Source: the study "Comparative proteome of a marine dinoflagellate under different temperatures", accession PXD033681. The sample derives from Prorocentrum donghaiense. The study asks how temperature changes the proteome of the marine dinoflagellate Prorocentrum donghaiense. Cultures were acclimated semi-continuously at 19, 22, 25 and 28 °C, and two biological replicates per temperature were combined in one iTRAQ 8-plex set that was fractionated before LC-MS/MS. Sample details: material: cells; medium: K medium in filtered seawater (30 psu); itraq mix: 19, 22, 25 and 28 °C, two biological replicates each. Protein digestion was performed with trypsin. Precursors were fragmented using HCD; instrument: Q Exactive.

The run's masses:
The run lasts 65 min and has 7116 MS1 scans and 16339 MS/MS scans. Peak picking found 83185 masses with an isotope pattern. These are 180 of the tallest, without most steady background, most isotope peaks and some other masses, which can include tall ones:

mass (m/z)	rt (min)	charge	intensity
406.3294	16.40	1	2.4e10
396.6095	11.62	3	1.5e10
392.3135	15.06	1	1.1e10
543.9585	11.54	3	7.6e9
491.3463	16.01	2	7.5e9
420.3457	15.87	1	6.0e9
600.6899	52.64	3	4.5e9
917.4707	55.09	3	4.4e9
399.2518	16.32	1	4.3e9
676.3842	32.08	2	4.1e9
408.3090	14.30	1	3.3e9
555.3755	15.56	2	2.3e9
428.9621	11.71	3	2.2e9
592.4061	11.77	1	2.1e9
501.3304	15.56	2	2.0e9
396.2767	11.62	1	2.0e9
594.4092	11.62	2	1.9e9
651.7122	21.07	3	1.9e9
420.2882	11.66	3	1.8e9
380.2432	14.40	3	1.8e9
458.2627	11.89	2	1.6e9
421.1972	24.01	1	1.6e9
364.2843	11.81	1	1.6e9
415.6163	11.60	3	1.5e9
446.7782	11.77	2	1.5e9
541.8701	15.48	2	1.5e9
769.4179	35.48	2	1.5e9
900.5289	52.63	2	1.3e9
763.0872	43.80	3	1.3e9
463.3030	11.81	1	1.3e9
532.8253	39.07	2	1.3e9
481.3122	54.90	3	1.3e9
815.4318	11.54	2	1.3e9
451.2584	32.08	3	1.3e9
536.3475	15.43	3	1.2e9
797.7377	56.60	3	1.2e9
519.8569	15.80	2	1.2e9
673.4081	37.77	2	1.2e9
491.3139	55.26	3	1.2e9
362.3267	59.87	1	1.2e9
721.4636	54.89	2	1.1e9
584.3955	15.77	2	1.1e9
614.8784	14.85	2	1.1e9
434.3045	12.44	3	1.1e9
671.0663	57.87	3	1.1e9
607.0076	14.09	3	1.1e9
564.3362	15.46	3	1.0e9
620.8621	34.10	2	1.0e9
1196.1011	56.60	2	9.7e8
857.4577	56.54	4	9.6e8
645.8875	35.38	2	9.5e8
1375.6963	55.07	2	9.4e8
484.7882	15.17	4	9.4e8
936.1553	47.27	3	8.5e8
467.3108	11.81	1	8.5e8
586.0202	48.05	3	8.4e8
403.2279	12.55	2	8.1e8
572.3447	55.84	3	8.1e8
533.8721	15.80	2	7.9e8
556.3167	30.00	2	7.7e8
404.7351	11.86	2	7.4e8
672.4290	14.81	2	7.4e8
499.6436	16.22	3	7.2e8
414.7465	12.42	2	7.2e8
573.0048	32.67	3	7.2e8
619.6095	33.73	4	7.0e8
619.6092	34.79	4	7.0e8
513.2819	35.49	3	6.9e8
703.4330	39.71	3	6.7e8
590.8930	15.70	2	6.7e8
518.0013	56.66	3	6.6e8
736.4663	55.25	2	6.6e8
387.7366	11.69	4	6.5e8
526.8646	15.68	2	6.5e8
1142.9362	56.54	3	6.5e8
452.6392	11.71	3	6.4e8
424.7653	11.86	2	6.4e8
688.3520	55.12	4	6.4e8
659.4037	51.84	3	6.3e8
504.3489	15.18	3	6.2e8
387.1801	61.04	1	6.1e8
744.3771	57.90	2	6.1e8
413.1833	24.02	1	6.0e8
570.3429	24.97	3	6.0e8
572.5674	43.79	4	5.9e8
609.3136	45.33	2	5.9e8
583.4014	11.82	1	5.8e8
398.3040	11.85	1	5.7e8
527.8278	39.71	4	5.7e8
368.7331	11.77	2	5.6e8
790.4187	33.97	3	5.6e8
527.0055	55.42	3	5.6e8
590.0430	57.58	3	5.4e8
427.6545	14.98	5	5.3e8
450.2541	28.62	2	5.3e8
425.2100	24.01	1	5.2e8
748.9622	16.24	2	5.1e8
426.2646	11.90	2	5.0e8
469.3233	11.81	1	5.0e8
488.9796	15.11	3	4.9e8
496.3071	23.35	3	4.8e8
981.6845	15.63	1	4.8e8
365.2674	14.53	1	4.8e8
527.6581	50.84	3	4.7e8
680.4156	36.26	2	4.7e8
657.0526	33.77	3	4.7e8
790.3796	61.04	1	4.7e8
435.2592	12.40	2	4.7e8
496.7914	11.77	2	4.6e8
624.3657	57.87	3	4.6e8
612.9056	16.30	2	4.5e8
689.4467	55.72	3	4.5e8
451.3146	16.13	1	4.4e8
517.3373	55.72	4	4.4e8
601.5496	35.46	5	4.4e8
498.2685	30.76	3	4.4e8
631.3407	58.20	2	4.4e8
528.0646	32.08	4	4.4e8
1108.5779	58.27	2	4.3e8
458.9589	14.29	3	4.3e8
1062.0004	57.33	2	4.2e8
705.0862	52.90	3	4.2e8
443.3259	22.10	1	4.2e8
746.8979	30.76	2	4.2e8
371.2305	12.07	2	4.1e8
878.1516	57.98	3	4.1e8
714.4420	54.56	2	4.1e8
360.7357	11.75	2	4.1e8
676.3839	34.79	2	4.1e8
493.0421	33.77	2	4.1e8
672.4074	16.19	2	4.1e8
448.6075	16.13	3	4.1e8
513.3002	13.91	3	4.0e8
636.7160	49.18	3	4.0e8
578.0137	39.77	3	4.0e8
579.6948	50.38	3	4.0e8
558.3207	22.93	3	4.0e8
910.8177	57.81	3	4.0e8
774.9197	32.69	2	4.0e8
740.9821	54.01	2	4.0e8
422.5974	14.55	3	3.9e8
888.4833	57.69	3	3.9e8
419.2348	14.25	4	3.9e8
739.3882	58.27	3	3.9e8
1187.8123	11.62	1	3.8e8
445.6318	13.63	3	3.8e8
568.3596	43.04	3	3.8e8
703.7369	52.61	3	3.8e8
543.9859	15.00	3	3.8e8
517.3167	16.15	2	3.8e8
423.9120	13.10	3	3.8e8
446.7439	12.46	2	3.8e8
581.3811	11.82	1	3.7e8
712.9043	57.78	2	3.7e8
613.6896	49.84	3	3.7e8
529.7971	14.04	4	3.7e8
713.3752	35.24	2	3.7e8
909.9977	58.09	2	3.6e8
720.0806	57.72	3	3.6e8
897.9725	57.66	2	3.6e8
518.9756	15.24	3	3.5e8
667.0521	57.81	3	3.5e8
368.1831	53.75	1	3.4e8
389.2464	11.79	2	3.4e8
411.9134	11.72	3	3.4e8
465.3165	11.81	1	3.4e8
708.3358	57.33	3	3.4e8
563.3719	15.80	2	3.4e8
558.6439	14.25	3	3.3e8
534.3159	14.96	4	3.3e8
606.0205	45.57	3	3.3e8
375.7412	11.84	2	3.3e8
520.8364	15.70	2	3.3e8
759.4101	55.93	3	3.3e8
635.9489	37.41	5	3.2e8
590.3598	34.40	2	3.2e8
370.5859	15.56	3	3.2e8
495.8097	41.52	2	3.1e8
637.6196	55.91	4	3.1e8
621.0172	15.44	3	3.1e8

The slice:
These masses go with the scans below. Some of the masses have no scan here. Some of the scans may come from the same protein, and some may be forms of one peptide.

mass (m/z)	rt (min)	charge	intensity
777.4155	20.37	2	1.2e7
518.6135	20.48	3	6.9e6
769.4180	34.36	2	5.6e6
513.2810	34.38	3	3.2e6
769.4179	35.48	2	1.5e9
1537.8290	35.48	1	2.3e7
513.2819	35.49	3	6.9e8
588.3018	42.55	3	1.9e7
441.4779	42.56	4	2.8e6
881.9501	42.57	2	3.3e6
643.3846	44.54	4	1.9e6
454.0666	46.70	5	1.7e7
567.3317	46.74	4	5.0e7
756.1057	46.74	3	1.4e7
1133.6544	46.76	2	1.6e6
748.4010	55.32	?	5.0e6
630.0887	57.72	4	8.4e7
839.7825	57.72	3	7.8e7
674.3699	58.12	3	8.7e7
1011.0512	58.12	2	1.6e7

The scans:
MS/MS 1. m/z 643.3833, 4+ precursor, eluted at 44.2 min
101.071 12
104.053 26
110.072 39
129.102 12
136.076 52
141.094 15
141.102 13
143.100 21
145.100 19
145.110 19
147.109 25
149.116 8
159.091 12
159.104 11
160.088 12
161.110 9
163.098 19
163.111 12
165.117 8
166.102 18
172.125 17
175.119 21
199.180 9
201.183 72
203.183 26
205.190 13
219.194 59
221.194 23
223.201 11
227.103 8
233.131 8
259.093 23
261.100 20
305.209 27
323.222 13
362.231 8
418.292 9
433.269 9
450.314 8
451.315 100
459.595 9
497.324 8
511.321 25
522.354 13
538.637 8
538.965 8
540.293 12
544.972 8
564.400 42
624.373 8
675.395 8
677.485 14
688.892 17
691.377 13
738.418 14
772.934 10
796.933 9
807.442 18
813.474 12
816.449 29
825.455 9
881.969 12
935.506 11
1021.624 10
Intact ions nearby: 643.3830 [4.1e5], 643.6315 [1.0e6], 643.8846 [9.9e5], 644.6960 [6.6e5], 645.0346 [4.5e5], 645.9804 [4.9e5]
Likeliest peptide: [+304.2054]-K[+304.2054]FHPEEVSSMILLK[+304.2054]
Est. probability: 0.99
Other candidates: none
Fragment annotation: y1 = 451.32 | y2 = 564.40 | Imm-H = 110.07 | b9-H2O++ = 816.45 | intact tag = 305.21 | Imm-M = 104.05 | b3++ = 511.32 | b6++ = 688.89 | b7++ = 738.42 | y3 = 677.49 | b10-H2O++ = 881.97 | b8-H2O++ = 772.93 | b3 = 1021.62 | b9++ = 825.46 | b6+++ = 459.60 | b5++ = 624.37

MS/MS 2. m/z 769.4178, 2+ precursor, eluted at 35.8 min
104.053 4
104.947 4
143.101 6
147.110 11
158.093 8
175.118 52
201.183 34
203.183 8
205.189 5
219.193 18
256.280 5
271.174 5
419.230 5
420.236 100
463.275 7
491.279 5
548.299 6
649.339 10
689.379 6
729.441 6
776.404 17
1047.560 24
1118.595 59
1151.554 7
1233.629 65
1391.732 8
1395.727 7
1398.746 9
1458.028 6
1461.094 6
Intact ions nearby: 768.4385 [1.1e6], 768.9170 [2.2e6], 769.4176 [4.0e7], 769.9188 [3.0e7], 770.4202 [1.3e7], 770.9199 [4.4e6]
Likeliest peptide: [+304.2054]-DAGTISGMNVLR
Est. probability: 0.99
Other candidates: none
Fragment annotation: b1 = 420.24 | b10-NH3 = 1233.63 | y11 = 1118.60 | y1 = 175.12 | y10 = 1047.56 | y7 = 776.40 | b4 = 649.34 | y1-NH3 = 158.09 | a2 = 463.28 | b9 = 1151.55 | b3 = 548.30 | y6 = 689.38 | b2 = 491.28 | y2-NH3 = 271.17 | Imm-M = 104.05

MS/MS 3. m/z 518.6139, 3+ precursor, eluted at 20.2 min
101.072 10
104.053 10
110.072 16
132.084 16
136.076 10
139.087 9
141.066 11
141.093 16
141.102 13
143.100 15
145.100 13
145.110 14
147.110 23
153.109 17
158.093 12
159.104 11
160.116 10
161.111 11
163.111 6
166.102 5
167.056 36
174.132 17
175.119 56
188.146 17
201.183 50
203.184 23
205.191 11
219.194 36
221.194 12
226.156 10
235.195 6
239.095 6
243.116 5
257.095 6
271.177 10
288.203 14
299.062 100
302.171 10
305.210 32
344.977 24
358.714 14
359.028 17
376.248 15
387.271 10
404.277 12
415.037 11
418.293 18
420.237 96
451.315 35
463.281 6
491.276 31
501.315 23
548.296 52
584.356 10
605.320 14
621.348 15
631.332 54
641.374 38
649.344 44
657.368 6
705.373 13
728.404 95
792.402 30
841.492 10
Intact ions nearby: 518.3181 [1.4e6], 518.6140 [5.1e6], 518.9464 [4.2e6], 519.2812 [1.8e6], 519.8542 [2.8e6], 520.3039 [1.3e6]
Compared with scan 2, the neutral mass is about 16.00 Da heavier. The peaks in common include that scan's b1, b2, b3, b4 and y1. Moved by the same mass: that scan's y6 to 705.37, y7 to 792.40.
Likeliest peptide: [+304.2054]-DAGTISGM[+15.9949]NVLR
Est. probability: 0.99
Other candidates: none
Fragment annotation: b1 = 420.24 | y7-CH4SO = 728.40 | y1 = 175.12 | b4-H2O = 631.33 | b3 = 548.30 | b4 = 649.34 | y6-CH4SO = 641.37 | intact tag = 305.21 | b2 = 491.28 | y7 = 792.40 | y4 = 501.32 | a4 = 621.35 | y2 = 288.20 | y6 = 705.37 | y1-NH3 = 158.09 | y2-NH3 = 271.18 | y8-CH4SO = 841.49 | y3 = 387.27 | Imm-M = 104.05 | internal-TIS = 302.17 | a2 = 463.28

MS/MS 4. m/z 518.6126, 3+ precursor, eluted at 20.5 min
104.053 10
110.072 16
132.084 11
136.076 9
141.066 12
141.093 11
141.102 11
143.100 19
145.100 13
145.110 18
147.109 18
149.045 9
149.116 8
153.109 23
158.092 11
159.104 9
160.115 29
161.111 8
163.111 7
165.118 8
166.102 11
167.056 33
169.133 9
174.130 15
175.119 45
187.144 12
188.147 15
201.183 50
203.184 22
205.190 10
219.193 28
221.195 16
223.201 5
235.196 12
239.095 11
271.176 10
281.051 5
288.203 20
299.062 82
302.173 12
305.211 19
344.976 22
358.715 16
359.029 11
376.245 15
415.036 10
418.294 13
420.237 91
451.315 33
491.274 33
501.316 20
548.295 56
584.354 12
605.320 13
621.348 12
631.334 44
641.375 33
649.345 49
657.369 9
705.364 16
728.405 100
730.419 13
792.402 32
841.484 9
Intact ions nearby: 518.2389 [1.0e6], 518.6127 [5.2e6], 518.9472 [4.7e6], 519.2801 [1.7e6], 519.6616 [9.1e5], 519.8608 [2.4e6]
The same precursor as scan 3 and at about the same time. The peaks in common include that scan's b2, b3, b4, y1, y2, y4, y6 and y7.
Likeliest peptide: [+304.2054]-DAGTISGM[+15.9949]NVLR
Est. probability: 0.99
Other candidates: none
Fragment annotation: y7-CH4SO = 728.41 | b1 = 420.24 | b3 = 548.30 | b4 = 649.35 | y1 = 175.12 | b4-H2O = 631.33 | y6-CH4SO = 641.38 | b2 = 491.27 | y7 = 792.40 | y2 = 288.20 | y4 = 501.32 | intact tag = 305.21 | y6 = 705.36 | a4 = 621.35 | internal-TIS = 302.17 | y5-CH4SO = 584.35 | y1-NH3 = 158.09 | y2-NH3 = 271.18 | Imm-M = 104.05 | y8-CH4SO = 841.48

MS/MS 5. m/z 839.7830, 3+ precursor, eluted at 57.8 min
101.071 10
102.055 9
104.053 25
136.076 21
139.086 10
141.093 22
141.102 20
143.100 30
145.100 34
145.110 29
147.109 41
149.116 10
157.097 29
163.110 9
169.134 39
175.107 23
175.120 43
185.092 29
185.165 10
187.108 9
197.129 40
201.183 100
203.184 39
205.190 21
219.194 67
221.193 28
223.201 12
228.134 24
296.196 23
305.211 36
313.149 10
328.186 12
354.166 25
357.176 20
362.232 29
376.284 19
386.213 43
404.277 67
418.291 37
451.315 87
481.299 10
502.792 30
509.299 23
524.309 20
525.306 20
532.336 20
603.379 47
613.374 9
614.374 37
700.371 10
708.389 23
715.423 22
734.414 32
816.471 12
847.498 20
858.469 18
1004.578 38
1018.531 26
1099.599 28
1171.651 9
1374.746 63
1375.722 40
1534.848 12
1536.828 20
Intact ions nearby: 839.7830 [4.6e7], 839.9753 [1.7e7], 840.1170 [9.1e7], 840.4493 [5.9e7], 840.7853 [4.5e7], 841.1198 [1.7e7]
Likeliest peptide: [+304.2054]-VQAMIQEFFN[+0.9840]GK[+304.2054]EPNR
Est. probability: 0.90
Other candidates: none
Fragment annotation: b1 = 404.28 | b3 = 603.38 | y1 = 175.12 | y3 = 386.21 | y6 = 1004.58 | intact tag = 305.21 | b4 = 734.41 | y6++ = 502.79 | Imm-M = 104.05 | b2 = 532.34 | b5 = 847.50 | a1 = 376.28 | Imm-Q = 101.07 | Imm-E = 102.06

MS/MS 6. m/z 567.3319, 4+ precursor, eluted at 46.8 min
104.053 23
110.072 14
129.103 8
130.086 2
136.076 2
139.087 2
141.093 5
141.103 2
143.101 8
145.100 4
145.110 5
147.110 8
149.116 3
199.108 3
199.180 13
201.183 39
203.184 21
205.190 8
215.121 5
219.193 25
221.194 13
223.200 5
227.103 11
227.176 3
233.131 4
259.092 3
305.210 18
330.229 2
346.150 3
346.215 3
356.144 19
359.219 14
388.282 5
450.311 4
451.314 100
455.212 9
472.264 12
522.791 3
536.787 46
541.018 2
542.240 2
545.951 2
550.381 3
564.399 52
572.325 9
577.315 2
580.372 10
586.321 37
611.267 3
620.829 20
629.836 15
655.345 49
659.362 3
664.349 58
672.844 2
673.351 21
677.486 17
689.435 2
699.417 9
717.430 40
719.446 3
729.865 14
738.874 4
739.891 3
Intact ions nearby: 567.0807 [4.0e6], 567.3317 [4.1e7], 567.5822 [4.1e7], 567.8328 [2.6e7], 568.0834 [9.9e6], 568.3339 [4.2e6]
Against scan 1, the neutral mass is about 304.21 Da lighter. The peaks in common include that scan's y1, y2 and y3. Shifted by that mass, divided by the ion's charge: scan 1's b3 to 717.43, b3++ to 359.22, b5++ to 472.26, b6++ to 536.79, b7++ to 586.32.
Likeliest peptide: K[+304.2054]FHPEEVSSMILLK[+304.2054]
Est. probability: 0.70
Other candidates: [+304.2054]-KFHPEEVSSMILLK[+304.2054], probability 0.30
Too few site-determining ions to place the modification firmly.
Fragment annotation under the best match: y1 = 451.31 | b9-H2O++ = 664.35 | y2 = 564.40 | b6++ = 536.79 | b3 = 717.43 | b7++ = 586.32 | Imm-M = 104.05 | b9++ = 673.35 | b8-H2O++ = 620.83 | internal-PEE = 356.14 | intact tag = 305.21 | y3 = 677.49 | b8++ = 629.84 | b10-H2O++ = 729.87 | Imm-H = 110.07 | b3++ = 359.22 | internal-IL-CO = 199.18 | b5++ = 472.26 | internal-PE = 227.10 | b2 = 580.37 | b3-H2O = 699.42 | internal-PEEV = 455.21 | b10++ = 738.87 | internal-IL = 227.18 | internal-PE-CO = 199.11 | internal-EE = 259.09 | b7-H2O++ = 577.32 | internal-PEEVS = 542.24 | a3 = 689.44

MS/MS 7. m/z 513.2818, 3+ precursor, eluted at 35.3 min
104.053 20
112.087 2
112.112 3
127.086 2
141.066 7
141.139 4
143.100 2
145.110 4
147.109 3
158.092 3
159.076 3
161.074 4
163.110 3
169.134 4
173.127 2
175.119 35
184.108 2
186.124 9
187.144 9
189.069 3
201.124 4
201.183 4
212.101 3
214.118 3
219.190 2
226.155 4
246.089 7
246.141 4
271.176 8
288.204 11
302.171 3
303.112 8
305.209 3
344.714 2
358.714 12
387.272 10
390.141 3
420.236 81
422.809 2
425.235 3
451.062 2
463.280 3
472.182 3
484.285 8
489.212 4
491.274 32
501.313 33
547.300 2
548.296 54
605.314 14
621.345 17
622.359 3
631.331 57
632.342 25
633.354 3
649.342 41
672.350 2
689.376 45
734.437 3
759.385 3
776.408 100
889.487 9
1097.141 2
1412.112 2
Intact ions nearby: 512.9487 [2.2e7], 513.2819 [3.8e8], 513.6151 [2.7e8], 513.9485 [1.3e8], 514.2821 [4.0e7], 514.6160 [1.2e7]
The same neutral mass as scan 2, in a different charge state and at about the same time. Shared peaks include scan 2's b1, b2, b3, b4, y1, y6 and y7.
Likeliest peptide: [+304.2054]-DAGTISGMNVLR
Est. probability: 0.99
Other candidates: none
Fragment annotation: y7 = 776.41 | b1 = 420.24 | b4-H2O = 631.33 | b3 = 548.30 | y6 = 689.38 | b4 = 649.34 | y1 = 175.12 | y4 = 501.31 | b2 = 491.27 | Imm-M = 104.05 | a4 = 621.35 | y2 = 288.20 | y3 = 387.27 | y8 = 889.49 | internal-NV-CO = 186.12 | y4-NH3 = 484.29 | internal-GMN = 303.11 | y2-NH3 = 271.18 | internal-MN = 246.09 | internal-GT-H2O = 141.07 | internal-GM-CO = 161.07 | internal-IS = 201.12 | internal-TIS = 302.17 | internal-GM = 189.07 | internal-NV = 214.12 | a2 = 463.28 | internal-SGMN = 390.14 | y1-NH3 = 158.09 | y7-NH3 = 759.39 | intact tag = 305.21 | internal-GT = 159.08 | internal-IS-CO = 173.13 | Imm-R-NH3 = 112.09 | y6-NH3 = 672.35

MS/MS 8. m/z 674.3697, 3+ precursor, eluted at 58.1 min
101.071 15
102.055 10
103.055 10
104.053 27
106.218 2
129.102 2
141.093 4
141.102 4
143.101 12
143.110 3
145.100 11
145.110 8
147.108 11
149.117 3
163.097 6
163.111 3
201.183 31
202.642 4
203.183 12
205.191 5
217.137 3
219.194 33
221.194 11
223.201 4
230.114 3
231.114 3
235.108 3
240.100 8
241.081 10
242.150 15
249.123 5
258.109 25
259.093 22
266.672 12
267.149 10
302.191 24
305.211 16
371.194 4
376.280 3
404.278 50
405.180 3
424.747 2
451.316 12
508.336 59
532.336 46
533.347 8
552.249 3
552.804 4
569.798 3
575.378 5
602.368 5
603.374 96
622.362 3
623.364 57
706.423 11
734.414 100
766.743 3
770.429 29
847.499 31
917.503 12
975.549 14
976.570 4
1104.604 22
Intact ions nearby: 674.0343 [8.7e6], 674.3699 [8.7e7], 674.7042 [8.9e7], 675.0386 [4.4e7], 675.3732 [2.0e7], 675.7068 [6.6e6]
Relative to scan 5, this peptide measures about 496.24 Da lighter. Shared peaks include scan 5's b1, b2, b3, b4 and b5. Shifted by that mass: that scan's y6 to 508.34 (y2 here).
Likeliest peptide: [+304.2054]-VQAMIQEFFN[+0.9840]GK[+304.2054]
Est. probability: 0.99
Other candidates: none
Fragment annotation: b4 = 734.41 | b3 = 603.37 | y2 = 508.34 | y3 = 623.36 | b1 = 404.28 | b2 = 532.34 | b5 = 847.50 | y4 = 770.43 | Imm-M = 104.05 | internal-QE = 258.11 | b7 = 1104.60 | intact tag = 305.21 | internal-IQ = 242.15 | Imm-Q = 101.07 | b6 = 975.55 | y5 = 917.50 | y1 = 451.32 | a4 = 706.42 | Imm-E = 102.06 | a3 = 575.38 | internal-IQE = 371.19 | internal-QE-CO = 230.11 | a1 = 376.28

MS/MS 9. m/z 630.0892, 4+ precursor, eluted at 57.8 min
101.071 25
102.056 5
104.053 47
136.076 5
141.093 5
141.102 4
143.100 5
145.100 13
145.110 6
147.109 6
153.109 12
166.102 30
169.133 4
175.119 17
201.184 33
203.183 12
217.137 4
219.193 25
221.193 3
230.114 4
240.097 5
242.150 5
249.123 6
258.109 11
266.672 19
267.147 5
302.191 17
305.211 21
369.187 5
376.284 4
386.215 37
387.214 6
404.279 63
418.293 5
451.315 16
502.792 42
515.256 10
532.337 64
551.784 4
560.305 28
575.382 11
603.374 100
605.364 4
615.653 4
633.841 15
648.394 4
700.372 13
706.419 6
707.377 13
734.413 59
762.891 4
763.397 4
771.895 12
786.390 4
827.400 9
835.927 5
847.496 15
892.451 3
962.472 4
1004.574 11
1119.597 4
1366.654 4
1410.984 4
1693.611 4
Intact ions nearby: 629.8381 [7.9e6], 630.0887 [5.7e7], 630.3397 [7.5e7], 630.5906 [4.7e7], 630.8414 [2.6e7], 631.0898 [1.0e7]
The same neutral mass as scan 5, in a different charge state and at about the same time. The peaks in common include that scan's b2, b3, b4, b5, y1, y3, y6 and y6++.
Likeliest peptide: [+304.2054]-VQAMIQEFFN[+0.9840]GK[+304.2054]EPNR
Est. probability: 0.99
Other candidates: none
Fragment annotation: b3 = 603.37 | b2 = 532.34 | b1 = 404.28 | b4 = 734.41 | Imm-M = 104.05 | y6++ = 502.79 | y3 = 386.22 | y7++ = 560.31 | Imm-Q = 101.07 | intact tag = 305.21 | y1 = 175.12 | y8++ = 633.84 | b5 = 847.50 | y9++ = 707.38 | y10++ = 771.90 | internal-QE = 258.11 | a3 = 575.38 | y6 = 1004.57 | y4 = 515.26 | y11-NH3++ = 827.40 | y4-H2O++ = 249.12 | a4 = 706.42 | internal-IQ = 242.15 | Imm-E = 102.06 | y3-NH3 = 369.19 | y11++ = 835.93 | internal-QE-H2O = 240.10 | y10-H2O++ isotope = 763.40 | y7 = 1119.60 | internal-QE-CO = 230.11 | y10-H2O++ = 762.89 | y7-NH3++ = 551.78 | a1 = 376.28 | y12++ = 892.45

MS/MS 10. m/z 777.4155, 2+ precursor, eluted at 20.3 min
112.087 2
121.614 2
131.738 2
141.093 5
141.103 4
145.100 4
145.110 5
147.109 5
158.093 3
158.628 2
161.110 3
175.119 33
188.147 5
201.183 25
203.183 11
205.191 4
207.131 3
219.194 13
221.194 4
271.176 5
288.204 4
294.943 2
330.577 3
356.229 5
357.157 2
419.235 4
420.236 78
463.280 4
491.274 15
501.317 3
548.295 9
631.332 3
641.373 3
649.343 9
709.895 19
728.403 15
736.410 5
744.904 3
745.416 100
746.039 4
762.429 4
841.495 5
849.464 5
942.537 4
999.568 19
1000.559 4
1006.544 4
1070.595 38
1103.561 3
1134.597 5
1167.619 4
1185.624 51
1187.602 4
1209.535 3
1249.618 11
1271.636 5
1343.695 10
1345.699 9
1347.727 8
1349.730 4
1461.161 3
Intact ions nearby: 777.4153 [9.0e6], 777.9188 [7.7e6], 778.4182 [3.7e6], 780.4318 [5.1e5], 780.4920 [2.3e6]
The same neutral mass as scan 4, at another charge and at about the same time. The peaks in common include scan 4's b1, b2, b3, b4, y1, y2 and y4.
Likeliest peptide: [+304.2054]-DAGTISGM[+15.9949]NVLR
Est. probability: 0.99
Other candidates: none
Fragment annotation: p-CH4SO++ = 745.42 | b1 = 420.24 | y11-CH4SO = 1070.60 | y1 = 175.12 | y7-CH4SO = 728.40 | b2 = 491.27 | b10-NH3 = 1249.62 | b4 = 649.34 | b3 = 548.30 | y8-CH4SO = 841.50 | b6 = 849.46 | y11 = 1134.60 | y2-NH3 = 271.18 | b5 = 762.43 | y9-CH4SO = 942.54 | a2 = 463.28 | y2 = 288.20 | y9 = 1006.54 | b9-CH4SO = 1103.56 | b4-H2O = 631.33 | y6-CH4SO = 641.37 | y4 = 501.32 | y1-NH3 = 158.09 | Imm-R-NH3 = 112.09

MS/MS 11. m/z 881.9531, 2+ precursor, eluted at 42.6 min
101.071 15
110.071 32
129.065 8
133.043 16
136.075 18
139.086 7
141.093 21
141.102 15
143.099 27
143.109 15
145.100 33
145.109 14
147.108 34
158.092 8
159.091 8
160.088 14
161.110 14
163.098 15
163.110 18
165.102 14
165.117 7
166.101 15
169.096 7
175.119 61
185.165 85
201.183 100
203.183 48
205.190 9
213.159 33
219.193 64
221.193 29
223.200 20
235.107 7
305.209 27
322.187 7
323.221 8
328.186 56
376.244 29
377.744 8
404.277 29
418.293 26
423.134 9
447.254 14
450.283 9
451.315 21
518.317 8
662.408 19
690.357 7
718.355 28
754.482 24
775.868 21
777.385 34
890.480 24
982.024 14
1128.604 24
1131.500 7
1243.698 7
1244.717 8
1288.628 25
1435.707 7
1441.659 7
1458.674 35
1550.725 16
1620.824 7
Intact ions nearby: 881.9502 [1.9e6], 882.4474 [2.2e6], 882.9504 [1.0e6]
Likeliest peptide: IVDFC[+57.0215]MQDFK[+304.2054]R
Est. probability: 0.99
Other candidates: none
Fragment annotation: a2 = 185.17 | y1 = 175.12 | b3 = 328.19 | b2 = 213.16 | y8++ = 718.36 | intact tag = 305.21 | y7 = 1288.63 | y6 = 1128.60 | y3 = 754.48 | y9++ = 775.87 | Imm-C(cam) = 133.04 | y9 = 1550.73 | Imm-Q = 101.07 | y1-NH3 = 158.09 | y8 = 1435.71

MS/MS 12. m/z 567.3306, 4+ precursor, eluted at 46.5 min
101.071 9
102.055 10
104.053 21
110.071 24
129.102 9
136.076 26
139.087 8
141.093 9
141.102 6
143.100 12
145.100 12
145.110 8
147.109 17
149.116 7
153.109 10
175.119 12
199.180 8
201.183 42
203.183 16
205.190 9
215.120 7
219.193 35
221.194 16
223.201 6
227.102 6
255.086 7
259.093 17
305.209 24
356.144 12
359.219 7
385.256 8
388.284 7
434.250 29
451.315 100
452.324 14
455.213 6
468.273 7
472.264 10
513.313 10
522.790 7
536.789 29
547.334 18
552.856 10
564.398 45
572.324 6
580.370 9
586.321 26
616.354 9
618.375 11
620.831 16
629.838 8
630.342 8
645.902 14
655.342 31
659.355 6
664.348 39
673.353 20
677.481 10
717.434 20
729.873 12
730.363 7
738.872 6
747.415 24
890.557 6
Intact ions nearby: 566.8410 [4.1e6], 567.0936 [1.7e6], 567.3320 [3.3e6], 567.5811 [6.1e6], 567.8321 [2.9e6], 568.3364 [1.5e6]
Against scan 1, this peptide measures about 304.21 Da lighter. The peaks in common include scan 1's y1, y2 and y3. Shifted by that mass, divided by the ion's charge: scan 1's b3++ to 359.22, b5++ to 472.26, b6++ to 536.79, b7++ to 586.32, b9++ to 673.35.
Likeliest peptide: K[+304.2054]FHPEEVSSMILLK[+304.2054]
Est. probability: 0.70
Other candidates: [+304.2054]-KFHPEEVSSMILLK[+304.2054], probability 0.30
Too few site-determining ions to place the modification firmly.
Fragment annotation under the best match: y1 = 451.32 | y2 = 564.40 | b9-H2O++ = 664.35 | b6++ = 536.79 | b7++ = 586.32 | Imm-H = 110.07 | intact tag = 305.21 | Imm-M = 104.05 | b3 = 717.43 | b9++ = 673.35 | internal-EE = 259.09 | b8-H2O++ = 620.83 | internal-PEE = 356.14 | b10-H2O++ = 729.87 | y3 = 677.48 | Imm-E = 102.06 | b5++ = 472.26 | b2 = 580.37 | b8++ isotope = 630.34 | b8++ = 629.84 | b10-NH3++ = 730.36 | b3++ = 359.22 | internal-PE = 227.10 | internal-PEEV = 455.21 | b10++ = 738.87

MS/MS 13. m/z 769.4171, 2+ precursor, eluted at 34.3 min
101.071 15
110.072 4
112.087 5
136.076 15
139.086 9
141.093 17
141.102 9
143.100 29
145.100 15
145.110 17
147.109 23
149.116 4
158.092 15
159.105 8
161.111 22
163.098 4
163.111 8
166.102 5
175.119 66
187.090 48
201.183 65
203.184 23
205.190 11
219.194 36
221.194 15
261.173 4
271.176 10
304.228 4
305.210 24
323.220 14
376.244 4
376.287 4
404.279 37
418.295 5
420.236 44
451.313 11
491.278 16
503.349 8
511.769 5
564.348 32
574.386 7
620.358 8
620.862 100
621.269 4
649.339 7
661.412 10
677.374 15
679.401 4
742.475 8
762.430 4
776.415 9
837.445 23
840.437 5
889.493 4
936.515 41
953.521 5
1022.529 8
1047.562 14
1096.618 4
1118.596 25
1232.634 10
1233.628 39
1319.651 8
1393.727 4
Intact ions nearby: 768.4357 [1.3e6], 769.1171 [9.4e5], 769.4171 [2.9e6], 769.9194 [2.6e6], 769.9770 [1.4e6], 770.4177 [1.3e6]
The same precursor as scan 2, but 2 min earlier. Shared peaks include scan 2's b1, b2, b4, y1, y7, y10 and y11.
Likeliest peptide: [+304.2054]-DAGTISGMNVLR
Est. probability: 0.90
Other candidates: none
Fragment annotation: y1 = 175.12 | b1 = 420.24 | y11 = 1118.60 | intact tag = 305.21 | b2 = 491.28 | y1-NH3 = 158.09 | y10 = 1047.56 | b10-H2O = 1232.63 | y2-NH3 = 271.18 | y7 = 776.42 | b4 = 649.34 | Imm-R-NH3 = 112.09 | b5 = 762.43 | y8 = 889.49

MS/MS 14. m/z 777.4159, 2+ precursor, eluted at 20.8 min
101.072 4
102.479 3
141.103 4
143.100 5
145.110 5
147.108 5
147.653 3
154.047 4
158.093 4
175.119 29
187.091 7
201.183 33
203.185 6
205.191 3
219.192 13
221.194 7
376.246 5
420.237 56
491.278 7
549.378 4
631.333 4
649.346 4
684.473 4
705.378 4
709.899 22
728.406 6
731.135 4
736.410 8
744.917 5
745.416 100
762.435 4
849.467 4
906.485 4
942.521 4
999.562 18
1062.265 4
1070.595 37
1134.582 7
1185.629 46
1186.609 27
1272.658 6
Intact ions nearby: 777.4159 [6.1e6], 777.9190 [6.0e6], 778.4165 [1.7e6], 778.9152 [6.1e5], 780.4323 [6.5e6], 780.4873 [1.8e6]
The same precursor as scan 10. Recurring here: that scan's b1, b2, b4, b5, b6, y1 and y11.
Likeliest peptide: [+304.2054]-DAGTISGM[+15.9949]NVLR
Est. probability: 0.99
Other candidates: none
Fragment annotation: p-CH4SO++ = 745.42 | b1 = 420.24 | y11-CH4SO = 1070.60 | y1 = 175.12 | y10-CH4SO = 999.56 | b2 = 491.28 | y11 = 1134.58 | y7-CH4SO = 728.41 | b5 = 762.44 | b4-H2O = 631.33 | y1-NH3 = 158.09 | b4 = 649.35 | y6 = 705.38 | b6 = 849.47 | b7 = 906.49

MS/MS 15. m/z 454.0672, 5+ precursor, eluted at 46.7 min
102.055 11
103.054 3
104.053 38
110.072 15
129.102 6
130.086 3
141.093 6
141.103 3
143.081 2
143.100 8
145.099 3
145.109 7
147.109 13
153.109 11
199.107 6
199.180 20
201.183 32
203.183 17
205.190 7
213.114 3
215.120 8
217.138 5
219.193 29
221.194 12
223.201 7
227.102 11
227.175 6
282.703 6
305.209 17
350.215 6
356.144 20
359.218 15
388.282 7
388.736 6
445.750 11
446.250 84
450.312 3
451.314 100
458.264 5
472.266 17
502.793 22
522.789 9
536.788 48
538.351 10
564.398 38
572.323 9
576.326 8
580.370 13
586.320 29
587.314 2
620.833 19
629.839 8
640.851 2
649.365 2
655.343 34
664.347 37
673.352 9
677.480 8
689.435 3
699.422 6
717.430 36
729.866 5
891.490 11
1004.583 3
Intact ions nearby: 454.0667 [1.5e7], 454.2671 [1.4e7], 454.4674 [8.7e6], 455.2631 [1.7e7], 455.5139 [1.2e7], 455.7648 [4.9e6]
Compared with scan 1, this peptide measures about 304.20 Da lighter. Recurring here: scan 1's y1, y2 and y3. Shifted by that mass, divided by the ion's charge: scan 1's b3 to 717.43, b3++ to 359.22, b5++ to 472.27, b6++ to 536.79, b7++ to 586.32.
Likeliest peptide: K[+304.2054]FHPEEVSSMILLK[+304.2054]
Est. probability: 0.85
Other candidates: [+304.2054]-KFHPEEVSSMILLK[+304.2054], probability 0.10
Too few site-determining ions to place the modification firmly.
Fragment annotation under the best match: y1 = 451.31 | b6++ = 536.79 | Imm-M = 104.05 | y2 = 564.40 | b9-H2O++ = 664.35 | b3 = 717.43 | b7++ = 586.32 | internal-IL-CO = 199.18 | internal-PEE = 356.14 | b8-H2O++ = 620.83 | b5++ = 472.27 | intact tag = 305.21 | Imm-H = 110.07 | b3++ = 359.22 | b2 = 580.37 | internal-PE = 227.10 | Imm-E = 102.06 | b9++ = 673.35 | y3 = 677.48 | b8++ = 629.84 | internal-IL = 227.18 | b3-H2O = 699.42 | b3-H2O++ = 350.22 | internal-PE-CO = 199.11 | y2++ = 282.70 | b10-H2O++ = 729.87 | a3 = 689.44

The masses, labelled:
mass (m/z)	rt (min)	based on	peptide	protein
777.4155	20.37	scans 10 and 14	[+304.2054]-DAGTISGM[+15.9949]NVLR	Heat shock protein 70 (A0ABN9S5Q2)
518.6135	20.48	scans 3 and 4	[+304.2054]-DAGTISGM[+15.9949]NVLR	Heat shock protein 70 (A0ABN9S5Q2)
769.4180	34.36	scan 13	[+304.2054]-DAGTISGMNVLR	Heat shock protein 70 (A0ABN9S5Q2)
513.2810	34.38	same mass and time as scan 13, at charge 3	[+304.2054]-DAGTISGMNVLR	Heat shock protein 70 (A0ABN9S5Q2)
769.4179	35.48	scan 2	[+304.2054]-DAGTISGMNVLR	Heat shock protein 70 (A0ABN9S5Q2)
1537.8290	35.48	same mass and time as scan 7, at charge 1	[+304.2054]-DAGTISGMNVLR	Heat shock protein 70 (A0ABN9S5Q2)
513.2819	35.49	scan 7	[+304.2054]-DAGTISGMNVLR	Heat shock protein 70 (A0ABN9S5Q2)
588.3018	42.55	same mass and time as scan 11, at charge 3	IVDFC[+57.0215]MQDFK[+304.2054]R	Heat shock protein 70 (A0ABN9S5Q2)
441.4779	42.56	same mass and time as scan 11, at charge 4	IVDFC[+57.0215]MQDFK[+304.2054]R	Heat shock protein 70 (A0ABN9S5Q2)
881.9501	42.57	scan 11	IVDFC[+57.0215]MQDFK[+304.2054]R	Heat shock protein 70 (A0ABN9S5Q2)
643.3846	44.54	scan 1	[+304.2054]-K[+304.2054]FHPEEVSSMILLK[+304.2054]	Heat shock protein 70 (A0ABN9S5Q2)
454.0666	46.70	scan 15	K[+304.2054]FHPEEVSSMILLK[+304.2054] (site uncertain)	Heat shock protein 70 (A0ABN9S5Q2)
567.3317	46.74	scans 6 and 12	K[+304.2054]FHPEEVSSMILLK[+304.2054] (site uncertain)	Heat shock protein 70 (A0ABN9S5Q2)
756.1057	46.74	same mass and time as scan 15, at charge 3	K[+304.2054]FHPEEVSSMILLK[+304.2054] (site uncertain)	Heat shock protein 70 (A0ABN9S5Q2)
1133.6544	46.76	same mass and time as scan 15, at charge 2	K[+304.2054]FHPEEVSSMILLK[+304.2054] (site uncertain)	Heat shock protein 70 (A0ABN9S5Q2)
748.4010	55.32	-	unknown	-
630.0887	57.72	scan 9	[+304.2054]-VQAMIQEFFN[+0.9840]GK[+304.2054]EPNR	Heat shock protein 70 (A0ABN9S5Q2)
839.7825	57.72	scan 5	[+304.2054]-VQAMIQEFFN[+0.9840]GK[+304.2054]EPNR	Heat shock protein 70 (A0ABN9S5Q2)
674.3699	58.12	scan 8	[+304.2054]-VQAMIQEFFN[+0.9840]GK[+304.2054]	Heat shock protein 70 (A0ABN9S5Q2)
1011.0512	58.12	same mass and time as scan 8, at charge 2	[+304.2054]-VQAMIQEFFN[+0.9840]GK[+304.2054]	Heat shock protein 70 (A0ABN9S5Q2)

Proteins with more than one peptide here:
- Scans 1, 2, 3, 4, 5, 6, 7, 8, 9, 10, 11, 12, 13, 14 and 15: 5 peptides of Heat shock protein 70 (PCOR1329_LOCUS26384, A0ABN9S5Q2, Prorocentrum cordatum). These scans cover residues 149-162, 196-207, 273-283 and 383-398 of its 681 residues.